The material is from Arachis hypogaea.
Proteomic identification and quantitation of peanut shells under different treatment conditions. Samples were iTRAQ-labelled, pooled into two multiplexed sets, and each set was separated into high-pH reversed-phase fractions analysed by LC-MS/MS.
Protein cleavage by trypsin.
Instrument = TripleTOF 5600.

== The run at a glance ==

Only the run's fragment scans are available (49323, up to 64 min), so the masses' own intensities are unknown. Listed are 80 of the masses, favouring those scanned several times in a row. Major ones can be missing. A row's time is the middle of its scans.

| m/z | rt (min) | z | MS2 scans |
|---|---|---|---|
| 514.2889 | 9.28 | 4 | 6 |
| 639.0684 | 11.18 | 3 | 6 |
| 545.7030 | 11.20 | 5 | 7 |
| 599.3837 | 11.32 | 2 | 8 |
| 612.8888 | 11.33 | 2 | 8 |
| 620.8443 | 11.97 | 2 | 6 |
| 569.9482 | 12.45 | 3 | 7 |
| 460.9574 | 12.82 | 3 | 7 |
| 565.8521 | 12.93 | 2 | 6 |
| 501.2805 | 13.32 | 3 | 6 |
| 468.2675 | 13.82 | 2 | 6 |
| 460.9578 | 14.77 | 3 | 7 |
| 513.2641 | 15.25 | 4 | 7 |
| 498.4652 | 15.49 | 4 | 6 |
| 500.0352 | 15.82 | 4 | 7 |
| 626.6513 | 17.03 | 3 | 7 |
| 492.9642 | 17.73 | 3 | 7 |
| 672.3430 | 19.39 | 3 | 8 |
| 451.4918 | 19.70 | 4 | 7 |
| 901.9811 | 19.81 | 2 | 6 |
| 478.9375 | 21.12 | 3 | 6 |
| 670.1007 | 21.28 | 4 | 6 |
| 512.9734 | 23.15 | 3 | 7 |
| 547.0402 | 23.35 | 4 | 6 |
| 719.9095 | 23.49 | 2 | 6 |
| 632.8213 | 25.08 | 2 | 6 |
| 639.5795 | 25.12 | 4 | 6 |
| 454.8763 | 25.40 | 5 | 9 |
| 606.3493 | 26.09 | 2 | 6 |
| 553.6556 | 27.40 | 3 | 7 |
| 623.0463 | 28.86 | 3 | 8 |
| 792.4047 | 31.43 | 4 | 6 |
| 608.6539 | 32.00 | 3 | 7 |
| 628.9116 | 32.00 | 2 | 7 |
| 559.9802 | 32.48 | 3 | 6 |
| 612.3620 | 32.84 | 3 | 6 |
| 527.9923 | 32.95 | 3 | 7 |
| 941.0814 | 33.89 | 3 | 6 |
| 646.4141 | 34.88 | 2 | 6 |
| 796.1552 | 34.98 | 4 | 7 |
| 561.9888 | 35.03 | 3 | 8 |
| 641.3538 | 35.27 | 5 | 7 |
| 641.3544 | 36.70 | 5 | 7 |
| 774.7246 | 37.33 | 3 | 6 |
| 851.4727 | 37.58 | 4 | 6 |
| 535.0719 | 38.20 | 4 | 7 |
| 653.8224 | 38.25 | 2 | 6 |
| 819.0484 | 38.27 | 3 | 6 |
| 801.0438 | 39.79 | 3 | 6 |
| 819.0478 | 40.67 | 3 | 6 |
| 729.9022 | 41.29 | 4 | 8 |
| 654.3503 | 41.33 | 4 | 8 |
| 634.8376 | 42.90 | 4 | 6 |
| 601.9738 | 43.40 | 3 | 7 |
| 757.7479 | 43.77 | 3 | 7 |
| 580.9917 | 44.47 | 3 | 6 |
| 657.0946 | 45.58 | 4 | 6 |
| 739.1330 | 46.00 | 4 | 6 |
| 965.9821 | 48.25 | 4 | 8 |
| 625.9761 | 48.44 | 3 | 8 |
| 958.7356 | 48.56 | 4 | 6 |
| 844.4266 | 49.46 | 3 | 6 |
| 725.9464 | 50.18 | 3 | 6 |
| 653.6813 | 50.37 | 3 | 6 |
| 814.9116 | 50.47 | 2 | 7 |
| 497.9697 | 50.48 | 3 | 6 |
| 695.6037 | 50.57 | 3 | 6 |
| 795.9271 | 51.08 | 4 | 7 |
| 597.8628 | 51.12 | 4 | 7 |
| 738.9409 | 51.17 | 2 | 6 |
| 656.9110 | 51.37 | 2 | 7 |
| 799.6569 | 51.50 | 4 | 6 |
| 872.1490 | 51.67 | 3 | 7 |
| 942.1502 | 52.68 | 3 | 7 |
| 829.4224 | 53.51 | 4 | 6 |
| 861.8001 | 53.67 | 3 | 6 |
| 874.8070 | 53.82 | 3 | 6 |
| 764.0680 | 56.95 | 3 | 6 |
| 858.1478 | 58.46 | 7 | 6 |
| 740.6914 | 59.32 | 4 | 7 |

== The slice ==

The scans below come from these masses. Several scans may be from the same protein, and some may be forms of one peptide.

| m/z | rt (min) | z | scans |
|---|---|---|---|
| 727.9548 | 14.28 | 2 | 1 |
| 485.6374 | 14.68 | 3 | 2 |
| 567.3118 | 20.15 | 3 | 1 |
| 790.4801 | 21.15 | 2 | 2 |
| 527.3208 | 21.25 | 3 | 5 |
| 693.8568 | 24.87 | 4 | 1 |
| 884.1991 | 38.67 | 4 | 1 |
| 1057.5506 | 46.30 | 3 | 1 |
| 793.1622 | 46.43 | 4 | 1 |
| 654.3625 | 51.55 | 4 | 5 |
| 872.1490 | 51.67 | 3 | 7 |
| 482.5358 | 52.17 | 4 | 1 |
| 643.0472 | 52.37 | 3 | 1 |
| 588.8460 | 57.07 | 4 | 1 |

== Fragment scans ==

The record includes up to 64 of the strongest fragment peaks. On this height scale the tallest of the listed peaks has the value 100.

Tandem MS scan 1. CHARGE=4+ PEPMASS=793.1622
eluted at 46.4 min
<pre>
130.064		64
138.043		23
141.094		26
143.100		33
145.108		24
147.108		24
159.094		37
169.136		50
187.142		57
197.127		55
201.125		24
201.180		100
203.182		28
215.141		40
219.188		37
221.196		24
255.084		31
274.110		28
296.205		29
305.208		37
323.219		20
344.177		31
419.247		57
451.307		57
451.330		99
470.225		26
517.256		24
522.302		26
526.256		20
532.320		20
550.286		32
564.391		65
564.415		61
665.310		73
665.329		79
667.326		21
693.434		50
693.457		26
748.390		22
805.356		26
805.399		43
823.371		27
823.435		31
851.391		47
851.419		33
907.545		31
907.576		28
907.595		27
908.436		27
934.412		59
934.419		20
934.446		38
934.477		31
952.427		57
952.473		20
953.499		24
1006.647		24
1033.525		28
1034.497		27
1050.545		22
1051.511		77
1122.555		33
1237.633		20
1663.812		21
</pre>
Explained peaks:
159.094  imm(W)
305.208  cleaved tag
344.177  int(TLE)
419.247  b1
451.307  y1
522.302  a2
550.286  b2
564.391  y2
665.329  b3
693.434  y3
851.391  b4
907.576  y5
934.446  b5-18
952.427  b5
1006.647  y6
1033.525  b6-18
1034.497  b6-17
1051.511  b6
1122.555  b7
Putative peptide: [iTRAQ8plex]-NMDWTVADSENVEGDPVVTLELK[iTRAQ8plex]
How sure: good, 90%

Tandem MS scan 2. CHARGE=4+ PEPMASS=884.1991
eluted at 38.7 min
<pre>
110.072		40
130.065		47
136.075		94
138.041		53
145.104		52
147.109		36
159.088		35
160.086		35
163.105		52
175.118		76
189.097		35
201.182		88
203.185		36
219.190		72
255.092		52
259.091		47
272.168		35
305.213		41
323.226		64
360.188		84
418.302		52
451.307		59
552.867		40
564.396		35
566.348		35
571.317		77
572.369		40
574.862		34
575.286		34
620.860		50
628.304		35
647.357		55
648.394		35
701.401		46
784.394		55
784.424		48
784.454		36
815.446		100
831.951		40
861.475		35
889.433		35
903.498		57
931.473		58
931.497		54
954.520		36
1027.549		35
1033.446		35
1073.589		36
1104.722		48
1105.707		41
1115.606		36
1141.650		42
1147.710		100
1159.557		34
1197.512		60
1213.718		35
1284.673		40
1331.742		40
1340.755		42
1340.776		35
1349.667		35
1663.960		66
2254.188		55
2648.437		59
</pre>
Explained peaks:
110.072  imm(H)
175.118  y1
305.213  cleaved tag
418.302  b1
571.317  b7^2
620.860  b8^2
647.357  b3
701.401  y6
784.424  b4
815.446  y7
931.497  b5
1141.650  b7
2254.188  b18-18
Putative peptide: [iTRAQ8plex]-LNDHFPLVVWQTGSGTQSNM[Oxidation]NANEVIANR at M+1
How sure: fair, 70%
Not ruled out: [iTRAQ8plex]-LNDHFPLVVWQTGSGTQSN[Deamidated]M[Oxidation]NANEVIANR [speculative, 5%]
A deamidated peptide is hard to tell from a heavier isotope of the unmodified one.

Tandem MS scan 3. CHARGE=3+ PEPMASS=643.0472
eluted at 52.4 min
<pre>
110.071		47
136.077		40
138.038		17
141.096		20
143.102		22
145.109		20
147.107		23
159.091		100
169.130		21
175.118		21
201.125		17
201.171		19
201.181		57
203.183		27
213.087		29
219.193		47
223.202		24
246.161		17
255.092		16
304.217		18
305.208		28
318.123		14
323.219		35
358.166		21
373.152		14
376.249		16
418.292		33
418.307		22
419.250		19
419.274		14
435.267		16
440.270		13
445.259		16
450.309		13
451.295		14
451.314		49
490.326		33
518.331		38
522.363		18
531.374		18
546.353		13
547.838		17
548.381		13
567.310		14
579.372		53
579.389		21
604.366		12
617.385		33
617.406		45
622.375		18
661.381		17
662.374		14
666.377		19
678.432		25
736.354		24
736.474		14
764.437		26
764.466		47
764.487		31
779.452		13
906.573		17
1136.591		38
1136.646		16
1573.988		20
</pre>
Explained peaks:
159.091  imm(W)
305.208  cleaved tag
419.250  b2
445.259  y6-17^2
451.314  y1
490.326  a3
518.331  b3
522.363  y2
579.372  y3
617.385  b4
678.432  y4
764.466  b5
906.573  y6
1136.591  b8
Putative peptide: [iTRAQ8plex]-GGVVFWADLVGAK[iTRAQ8plex]
How sure: firm, 99%

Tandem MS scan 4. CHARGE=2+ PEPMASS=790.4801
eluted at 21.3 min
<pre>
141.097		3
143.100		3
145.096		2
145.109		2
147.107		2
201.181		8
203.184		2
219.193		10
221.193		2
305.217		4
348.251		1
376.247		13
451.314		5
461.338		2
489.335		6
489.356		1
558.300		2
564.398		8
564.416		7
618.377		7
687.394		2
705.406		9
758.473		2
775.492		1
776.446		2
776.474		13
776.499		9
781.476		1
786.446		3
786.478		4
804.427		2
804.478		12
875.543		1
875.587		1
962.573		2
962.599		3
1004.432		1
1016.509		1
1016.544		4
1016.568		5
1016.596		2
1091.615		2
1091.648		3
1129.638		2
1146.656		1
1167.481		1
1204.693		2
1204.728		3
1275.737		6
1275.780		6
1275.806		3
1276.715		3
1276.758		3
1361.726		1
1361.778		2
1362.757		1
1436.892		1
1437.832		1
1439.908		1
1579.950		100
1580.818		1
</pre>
Explained peaks:
348.251  a1
376.247  b1
451.314  y1
461.338  a2
489.335  b2
564.398  y2
618.377  b3
687.394  b4-18
705.406  b4
758.473  y4-18
776.474  y4
781.476  parent-18^2
786.478  b5-18
804.478  b5
875.543  y5
962.573  y6
1016.568  b7
1091.615  y7
1129.638  b8
1204.693  y8
1579.950  parent
Putative peptide: [iTRAQ8plex]-AIESVPDLK[iTRAQ8plex]
How sure: firm, 99%

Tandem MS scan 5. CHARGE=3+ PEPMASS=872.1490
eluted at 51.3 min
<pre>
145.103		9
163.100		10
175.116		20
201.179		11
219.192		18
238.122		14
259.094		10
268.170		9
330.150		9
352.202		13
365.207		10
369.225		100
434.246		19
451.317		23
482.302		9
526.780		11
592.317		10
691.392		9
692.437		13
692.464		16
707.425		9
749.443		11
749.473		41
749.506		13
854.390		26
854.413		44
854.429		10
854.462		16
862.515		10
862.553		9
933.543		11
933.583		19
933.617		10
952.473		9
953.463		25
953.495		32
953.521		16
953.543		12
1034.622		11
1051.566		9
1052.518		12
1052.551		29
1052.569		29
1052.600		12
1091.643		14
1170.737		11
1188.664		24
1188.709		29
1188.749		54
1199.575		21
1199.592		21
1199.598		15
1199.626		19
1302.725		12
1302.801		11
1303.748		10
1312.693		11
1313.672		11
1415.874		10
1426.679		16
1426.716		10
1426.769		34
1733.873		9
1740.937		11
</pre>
Explained peaks:
175.116  y1
352.202  y3-17
369.225  y3
482.302  y4
592.317  b3
692.437  y6
749.473  y7
854.413  b5
862.553  y8
933.583  y9
953.495  b6
1034.622  y10
1052.551  b7
1091.643  y11
1188.709  y12
1199.592  b8
1312.693  b9
1426.716  b10
Putative peptide: [iTRAQ8plex]-ETGFDVVM[Oxidation]INPGTALGPLIPPR
How sure: firm, 99%

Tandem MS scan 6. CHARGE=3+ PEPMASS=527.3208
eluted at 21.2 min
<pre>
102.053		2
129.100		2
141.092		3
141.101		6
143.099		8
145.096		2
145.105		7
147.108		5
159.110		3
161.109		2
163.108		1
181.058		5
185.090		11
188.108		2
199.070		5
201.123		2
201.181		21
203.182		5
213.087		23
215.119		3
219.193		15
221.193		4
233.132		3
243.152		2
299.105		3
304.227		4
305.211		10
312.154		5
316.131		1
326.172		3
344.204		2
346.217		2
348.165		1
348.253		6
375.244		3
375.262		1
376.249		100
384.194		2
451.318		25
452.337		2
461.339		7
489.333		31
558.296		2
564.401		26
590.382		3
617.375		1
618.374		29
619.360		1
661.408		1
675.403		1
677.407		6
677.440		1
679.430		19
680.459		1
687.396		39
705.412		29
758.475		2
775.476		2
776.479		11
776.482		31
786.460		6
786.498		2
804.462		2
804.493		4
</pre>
Same neutral mass as scan 4, in a different charge state and at about the same time. Recurring here: that scan's b1, b2, b3, b4, y1, y2 and y4.
Explained peaks:
185.090  int(PD-28)
213.087  int(PD)
305.211  cleaved tag
312.154  int(VPD)
326.172  int(PDL)
348.253  a1
376.249  b1
451.318  y1
461.339  a2
489.333  b2
564.401  y2
590.382  a3
618.374  b3
679.430  y3
687.396  b4-18
705.412  b4
758.475  y4-18
776.482  y4
786.460  b5-18
Putative peptide: [iTRAQ8plex]-AIESVPDLK[iTRAQ8plex]
How sure: firm, 99%

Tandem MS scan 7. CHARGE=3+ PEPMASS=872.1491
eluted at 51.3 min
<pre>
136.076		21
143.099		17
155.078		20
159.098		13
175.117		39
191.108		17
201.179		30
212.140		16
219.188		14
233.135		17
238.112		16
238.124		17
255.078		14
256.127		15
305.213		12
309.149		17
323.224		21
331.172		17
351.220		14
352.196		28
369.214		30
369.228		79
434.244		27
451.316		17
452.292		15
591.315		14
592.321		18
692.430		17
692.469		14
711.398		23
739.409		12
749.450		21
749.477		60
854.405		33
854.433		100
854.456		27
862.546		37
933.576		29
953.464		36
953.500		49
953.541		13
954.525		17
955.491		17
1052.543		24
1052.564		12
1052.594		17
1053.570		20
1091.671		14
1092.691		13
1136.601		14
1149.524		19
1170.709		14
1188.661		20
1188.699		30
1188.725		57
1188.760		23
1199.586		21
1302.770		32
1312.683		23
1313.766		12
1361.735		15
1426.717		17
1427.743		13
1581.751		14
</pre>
The same precursor as scan 5 and at about the same time. The peaks in common include scan 5's b9, b10, y1, y3, y7, y8, y9 and y12.
Explained peaks:
175.117  y1
305.213  cleaved tag
352.196  y3-17
369.228  y3
592.321  b3
711.398  a4
739.409  b4
749.477  y7
854.433  b5
862.546  y8
933.576  y9
953.500  b6
1052.564  b7
1091.671  y11
1170.709  y12-18
1188.699  y12
1199.586  b8
1302.770  y13
1312.683  b9
1426.717  b10
Putative peptide: [iTRAQ8plex]-ETGFDVVM[Oxidation]INPGTALGPLIPPR
How sure: firm, 99%

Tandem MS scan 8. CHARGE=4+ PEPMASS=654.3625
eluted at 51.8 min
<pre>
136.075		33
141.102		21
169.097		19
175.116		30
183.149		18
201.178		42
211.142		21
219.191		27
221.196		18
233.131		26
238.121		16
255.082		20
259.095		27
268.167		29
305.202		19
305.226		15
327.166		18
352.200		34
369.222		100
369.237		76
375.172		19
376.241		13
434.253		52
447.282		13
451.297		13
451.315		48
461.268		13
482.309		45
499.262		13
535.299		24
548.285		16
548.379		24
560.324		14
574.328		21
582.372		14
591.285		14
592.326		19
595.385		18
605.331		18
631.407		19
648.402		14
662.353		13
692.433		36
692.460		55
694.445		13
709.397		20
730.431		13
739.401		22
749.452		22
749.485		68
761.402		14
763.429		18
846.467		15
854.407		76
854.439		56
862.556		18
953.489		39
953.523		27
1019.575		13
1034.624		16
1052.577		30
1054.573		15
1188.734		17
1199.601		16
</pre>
The same neutral mass as scan 5, at another charge and at about the same time. Shared peaks include that scan's b6, b8, y1, y3, y4, y6, y8 and y10.
Explained peaks:
175.116  y1
327.166  int(PGTA)
352.200  y3-17
369.222  y3
434.253  b1
482.309  y4
535.299  b2
592.326  b3
595.385  y5
692.433  y6
739.401  b4
749.452  y7
854.407  b5
862.556  y8
953.489  b6
1034.624  y10
1052.577  b7
1199.601  b8
Putative peptide: [iTRAQ8plex]-ETGFDVVM[Oxidation]INPGTALGPLIPPR
How sure: firm, 98%

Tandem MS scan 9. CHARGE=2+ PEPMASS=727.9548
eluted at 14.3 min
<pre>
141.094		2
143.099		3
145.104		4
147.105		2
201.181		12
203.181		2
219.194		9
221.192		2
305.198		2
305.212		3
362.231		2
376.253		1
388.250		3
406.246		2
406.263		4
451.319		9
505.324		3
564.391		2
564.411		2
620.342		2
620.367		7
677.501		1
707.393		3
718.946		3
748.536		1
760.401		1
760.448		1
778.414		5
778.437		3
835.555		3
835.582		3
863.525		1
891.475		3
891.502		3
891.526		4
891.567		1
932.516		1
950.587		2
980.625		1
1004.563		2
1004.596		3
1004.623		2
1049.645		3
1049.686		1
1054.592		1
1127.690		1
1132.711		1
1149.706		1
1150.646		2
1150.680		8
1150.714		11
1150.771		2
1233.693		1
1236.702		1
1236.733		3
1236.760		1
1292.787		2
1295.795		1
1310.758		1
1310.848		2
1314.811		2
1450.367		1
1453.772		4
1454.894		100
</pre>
Explained peaks:
305.212  cleaved tag
406.263  b1
451.319  y1
505.324  b2
564.411  y2
620.367  b3
707.393  b4
718.946  parent-18^2
748.536  y4
760.401  b5-18
778.414  b5
835.555  y5
891.502  b6
950.587  y6
1004.596  b7
1049.645  y7
Putative peptide: [iTRAQ8plex]-TVDSALIK[iTRAQ8plex]
How sure: good, 95%

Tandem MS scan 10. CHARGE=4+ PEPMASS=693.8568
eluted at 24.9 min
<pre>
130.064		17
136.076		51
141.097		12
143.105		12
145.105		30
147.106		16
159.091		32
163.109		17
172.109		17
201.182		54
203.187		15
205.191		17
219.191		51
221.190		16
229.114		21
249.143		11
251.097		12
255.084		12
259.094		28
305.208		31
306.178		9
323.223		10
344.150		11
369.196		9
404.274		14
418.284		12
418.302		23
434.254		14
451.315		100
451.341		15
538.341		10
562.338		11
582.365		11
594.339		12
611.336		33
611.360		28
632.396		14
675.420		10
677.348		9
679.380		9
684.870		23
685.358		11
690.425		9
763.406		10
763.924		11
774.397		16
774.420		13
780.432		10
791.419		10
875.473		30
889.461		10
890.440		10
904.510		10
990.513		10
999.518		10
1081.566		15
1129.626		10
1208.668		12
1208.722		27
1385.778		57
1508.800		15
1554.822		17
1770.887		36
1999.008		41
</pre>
Explained peaks:
136.076  imm(Y)
159.091  imm(W)
306.178  y2^2
418.302  b1
451.315  y1
538.341  b4-18^2
611.360  y2
684.870  b6^2
774.420  y3
791.419  int(K[iTRAQ8plex]NED)
1208.722  b5
1554.822  b7
1770.887  b9
1999.008  b11
Putative peptide: [iTRAQ8plex]-IK[iTRAQ8plex]NEDC[Carbamidomethyl]WTDLDYC[Carbamidomethyl]K[iTRAQ8plex]
How sure: firm, 99%

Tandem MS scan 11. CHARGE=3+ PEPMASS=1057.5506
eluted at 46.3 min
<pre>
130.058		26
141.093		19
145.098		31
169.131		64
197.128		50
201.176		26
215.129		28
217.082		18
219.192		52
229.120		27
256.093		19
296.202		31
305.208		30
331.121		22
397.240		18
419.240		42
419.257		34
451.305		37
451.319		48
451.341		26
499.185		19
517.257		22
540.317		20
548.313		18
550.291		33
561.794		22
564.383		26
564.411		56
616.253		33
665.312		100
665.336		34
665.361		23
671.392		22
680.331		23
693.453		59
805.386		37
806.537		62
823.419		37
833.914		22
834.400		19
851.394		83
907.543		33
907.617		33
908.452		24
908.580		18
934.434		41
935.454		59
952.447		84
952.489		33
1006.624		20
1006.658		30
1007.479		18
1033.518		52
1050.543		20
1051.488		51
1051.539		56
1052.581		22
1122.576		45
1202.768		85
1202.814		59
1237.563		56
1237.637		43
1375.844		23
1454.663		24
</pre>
Explained peaks:
419.257  b1
451.319  y1
550.291  b2
564.411  y2
665.312  b3
693.453  y3
806.537  y4
851.394  b4
934.434  b5-18
952.447  b5
1006.658  y6
1033.518  b6-18
1051.539  b6
1122.576  b7
1202.768  y8
1237.563  b8
Putative peptide: [iTRAQ8plex]-NMDWTVADSENVEGDPVVTLELK[iTRAQ8plex] at M+1
How sure: good, 90%
Not ruled out: [iTRAQ8plex]-NMDWTVADSEN[Deamidated]VEGDPVVTLELK[iTRAQ8plex] [speculative, 10%]
A deamidated peptide is hard to tell from a heavier isotope of the unmodified one.

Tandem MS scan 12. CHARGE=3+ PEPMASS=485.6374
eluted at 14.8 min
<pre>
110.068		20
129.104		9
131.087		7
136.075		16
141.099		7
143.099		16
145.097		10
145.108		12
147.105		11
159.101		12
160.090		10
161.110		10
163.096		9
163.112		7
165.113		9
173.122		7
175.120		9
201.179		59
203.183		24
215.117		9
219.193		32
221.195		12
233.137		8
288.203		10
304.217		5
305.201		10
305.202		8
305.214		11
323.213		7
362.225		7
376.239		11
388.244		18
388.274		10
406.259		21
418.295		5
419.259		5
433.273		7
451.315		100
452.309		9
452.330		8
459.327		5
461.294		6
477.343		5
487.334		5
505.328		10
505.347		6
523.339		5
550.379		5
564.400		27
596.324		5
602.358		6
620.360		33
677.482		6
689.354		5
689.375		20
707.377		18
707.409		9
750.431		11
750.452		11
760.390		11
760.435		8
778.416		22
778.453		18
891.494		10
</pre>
The same neutral mass as scan 9, in a different charge state. The peaks in common include scan 9's b1, b2, b3, b4, b5, b6, y1 and y2.
Explained peaks:
406.259  b1
451.315  y1
477.343  a2
505.328  b2
564.400  y2
620.360  b3
677.482  y3
689.375  b4-18
707.377  b4
778.416  b5
891.494  b6
Putative peptide: [iTRAQ8plex]-TVDSALIK[iTRAQ8plex]
How sure: good, 95%

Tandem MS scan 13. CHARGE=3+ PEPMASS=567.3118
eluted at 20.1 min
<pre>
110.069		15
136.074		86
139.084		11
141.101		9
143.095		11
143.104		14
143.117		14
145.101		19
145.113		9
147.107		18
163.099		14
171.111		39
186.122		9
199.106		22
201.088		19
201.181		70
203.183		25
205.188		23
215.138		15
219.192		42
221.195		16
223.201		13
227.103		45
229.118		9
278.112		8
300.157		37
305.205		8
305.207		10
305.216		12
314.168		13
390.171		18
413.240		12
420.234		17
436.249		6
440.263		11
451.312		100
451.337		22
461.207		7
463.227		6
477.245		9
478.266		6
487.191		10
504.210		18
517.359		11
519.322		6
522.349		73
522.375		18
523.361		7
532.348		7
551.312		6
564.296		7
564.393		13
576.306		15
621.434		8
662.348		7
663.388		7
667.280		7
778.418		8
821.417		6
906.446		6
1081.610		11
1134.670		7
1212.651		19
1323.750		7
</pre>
Explained peaks:
136.074  imm(Y)
143.117  a2
171.111  b2
300.157  b3
413.240  b4
451.312  y1
504.210  int(PEYN)
522.349  y2
576.306  b5
621.434  y3
Putative peptide: VAELYPEYNVAK[iTRAQ8plex]
How sure: firm, 99%

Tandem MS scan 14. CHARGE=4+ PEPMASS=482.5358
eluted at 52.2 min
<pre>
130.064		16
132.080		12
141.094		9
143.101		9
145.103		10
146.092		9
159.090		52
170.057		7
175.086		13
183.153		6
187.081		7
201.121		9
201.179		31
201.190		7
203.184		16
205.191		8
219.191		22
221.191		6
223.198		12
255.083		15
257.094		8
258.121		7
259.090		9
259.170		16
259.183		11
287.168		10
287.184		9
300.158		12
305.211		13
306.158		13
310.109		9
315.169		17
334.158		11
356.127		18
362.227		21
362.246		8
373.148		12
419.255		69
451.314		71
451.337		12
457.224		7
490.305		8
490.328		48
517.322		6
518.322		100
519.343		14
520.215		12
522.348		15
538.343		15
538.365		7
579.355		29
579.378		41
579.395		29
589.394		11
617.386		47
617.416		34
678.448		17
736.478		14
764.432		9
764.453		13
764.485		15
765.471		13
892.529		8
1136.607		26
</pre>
Same neutral mass as scan 3, in a different charge state and at about the same time. Shared peaks include scan 3's b2, b3, b4, b5, b8, y1, y3 and y4.
Explained peaks:
159.090  imm(W)
258.121  int(WA)
305.211  cleaved tag
373.148  int(WAD)
419.255  b2
451.314  y1
490.328  a3
518.322  b3
520.215  int(FWAD)
522.348  y2
579.378  y3
589.394  a4
617.386  b4
678.448  y4
764.453  b5
1136.607  b8
Putative peptide: [iTRAQ8plex]-GGVVFWADLVGAK[iTRAQ8plex]
How sure: firm, 99%

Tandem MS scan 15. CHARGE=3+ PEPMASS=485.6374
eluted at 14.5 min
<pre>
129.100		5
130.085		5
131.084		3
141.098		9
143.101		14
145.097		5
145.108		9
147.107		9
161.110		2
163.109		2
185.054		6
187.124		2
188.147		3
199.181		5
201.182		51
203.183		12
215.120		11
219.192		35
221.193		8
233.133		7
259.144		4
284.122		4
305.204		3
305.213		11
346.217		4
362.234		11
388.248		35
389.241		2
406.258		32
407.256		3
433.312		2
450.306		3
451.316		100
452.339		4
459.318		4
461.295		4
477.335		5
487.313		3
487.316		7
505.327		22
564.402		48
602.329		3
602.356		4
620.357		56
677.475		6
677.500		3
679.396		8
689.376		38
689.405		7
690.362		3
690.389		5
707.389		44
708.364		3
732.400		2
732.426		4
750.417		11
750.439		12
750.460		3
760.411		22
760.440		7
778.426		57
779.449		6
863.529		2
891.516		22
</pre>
Same precursor as scan 12 and at about the same time. Recurring here: that scan's b1, b2, b3, b4, b5, y1, y2 and y3.
Explained peaks:
305.213  cleaved tag
406.258  b1
451.316  y1
477.335  a2
487.316  b2-18
505.327  b2
564.402  y2
602.356  b3-18
620.357  b3
677.475  y3
679.396  a4
689.376  b4-18
707.389  b4
760.411  b5-18
778.426  b5
891.516  b6
Putative peptide: [iTRAQ8plex]-TVDSALIK[iTRAQ8plex]
How sure: good, 95%

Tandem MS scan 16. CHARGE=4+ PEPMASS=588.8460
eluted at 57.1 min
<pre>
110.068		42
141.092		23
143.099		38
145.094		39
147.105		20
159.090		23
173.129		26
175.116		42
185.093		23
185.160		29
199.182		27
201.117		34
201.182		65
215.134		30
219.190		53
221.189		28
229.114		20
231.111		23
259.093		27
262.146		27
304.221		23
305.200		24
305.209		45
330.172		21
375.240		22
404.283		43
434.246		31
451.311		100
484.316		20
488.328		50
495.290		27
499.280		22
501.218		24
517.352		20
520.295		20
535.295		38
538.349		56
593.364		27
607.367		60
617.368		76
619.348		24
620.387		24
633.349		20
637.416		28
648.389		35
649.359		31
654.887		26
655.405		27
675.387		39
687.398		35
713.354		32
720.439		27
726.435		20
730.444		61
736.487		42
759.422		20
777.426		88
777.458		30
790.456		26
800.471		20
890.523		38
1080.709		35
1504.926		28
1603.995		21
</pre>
Explained peaks:
305.209  cleaved tag
451.311  y1
535.295  b2
538.349  y2
620.387  a3
637.416  y3
648.389  b3
675.387  y9^2
736.487  y4
759.422  b4-18
777.426  b4
890.523  b5
Putative peptide: [iTRAQ8plex]-ETLELLLDTFHVVSK[iTRAQ8plex]
How sure: firm, 99%

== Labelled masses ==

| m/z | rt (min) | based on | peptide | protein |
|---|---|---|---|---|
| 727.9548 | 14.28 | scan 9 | [iTRAQ8plex]-TVDSALIK[iTRAQ8plex] | 60S ribosomal protein L6 (A0A444YQZ9) |
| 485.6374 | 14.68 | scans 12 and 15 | [iTRAQ8plex]-TVDSALIK[iTRAQ8plex] | 60S ribosomal protein L6 (A0A444YQZ9) |
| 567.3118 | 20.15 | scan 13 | VAELYPEYNVAK[iTRAQ8plex] | NAD-dependent epimerase/dehydratase domain-containing protein (A0A445EVS5) |
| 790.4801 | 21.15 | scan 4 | [iTRAQ8plex]-AIESVPDLK[iTRAQ8plex] | 60S ribosomal protein L6 (A0A444YQZ9) |
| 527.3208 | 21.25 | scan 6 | [iTRAQ8plex]-AIESVPDLK[iTRAQ8plex] | 60S ribosomal protein L6 (A0A444YQZ9) |
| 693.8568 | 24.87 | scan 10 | [iTRAQ8plex]-IK[iTRAQ8plex]NEDC[Carbamidomethyl]WTDLDYC[Carbamidomethyl]K[iTRAQ8plex] | NAD-dependent epimerase/dehydratase domain-containing protein (A0A445EVS5) |
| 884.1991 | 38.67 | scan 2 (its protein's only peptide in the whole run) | [iTRAQ8plex]-LNDHFPLVVWQTGSGTQSNM[Oxidation]NANEVIANR at M+1 (uncertain) | fumarate hydratase (A0A445ARD2), if the peptide is right (rests on one peptide) |
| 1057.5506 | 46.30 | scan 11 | [iTRAQ8plex]-NMDWTVADSENVEGDPVVTLELK[iTRAQ8plex] at M+1 | glucose-6-phosphate 1-epimerase (A0A444WRX1) |
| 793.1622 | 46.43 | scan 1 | [iTRAQ8plex]-NMDWTVADSENVEGDPVVTLELK[iTRAQ8plex] | glucose-6-phosphate 1-epimerase (A0A444WRX1) |
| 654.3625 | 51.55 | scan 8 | [iTRAQ8plex]-ETGFDVVM[Oxidation]INPGTALGPLIPPR | NAD-dependent epimerase/dehydratase domain-containing protein (A0A445EVS5) |
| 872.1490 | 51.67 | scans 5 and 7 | [iTRAQ8plex]-ETGFDVVM[Oxidation]INPGTALGPLIPPR | NAD-dependent epimerase/dehydratase domain-containing protein (A0A445EVS5) |
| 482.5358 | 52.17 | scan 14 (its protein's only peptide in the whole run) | [iTRAQ8plex]-GGVVFWADLVGAK[iTRAQ8plex] | Uncharacterized protein (A0A445D2J9) (rests on one peptide) |
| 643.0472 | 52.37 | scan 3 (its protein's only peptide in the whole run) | [iTRAQ8plex]-GGVVFWADLVGAK[iTRAQ8plex] | Uncharacterized protein (A0A445D2J9) (rests on one peptide) |
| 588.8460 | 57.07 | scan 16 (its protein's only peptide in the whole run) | [iTRAQ8plex]-ETLELLLDTFHVVSK[iTRAQ8plex] | Conserved oligomeric Golgi complex subunit 2 (A0A445EQU8) (rests on one peptide) |

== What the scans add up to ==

- Scans 4, 6, 9, 12 and 15: 2 peptides of 60S ribosomal protein L6 (Ahy_B06g084108, A0A444YQZ9). These scans cover residues 198-214 of its 534 residues.
- Scans 5, 7, 8, 10 and 13: 3 peptides of NAD-dependent epimerase/dehydratase domain-containing protein (Ahy_A01g004331, A0A445EVS5). These scans cover residues 140-153, 176-197 and 262-273 of its 319 residues.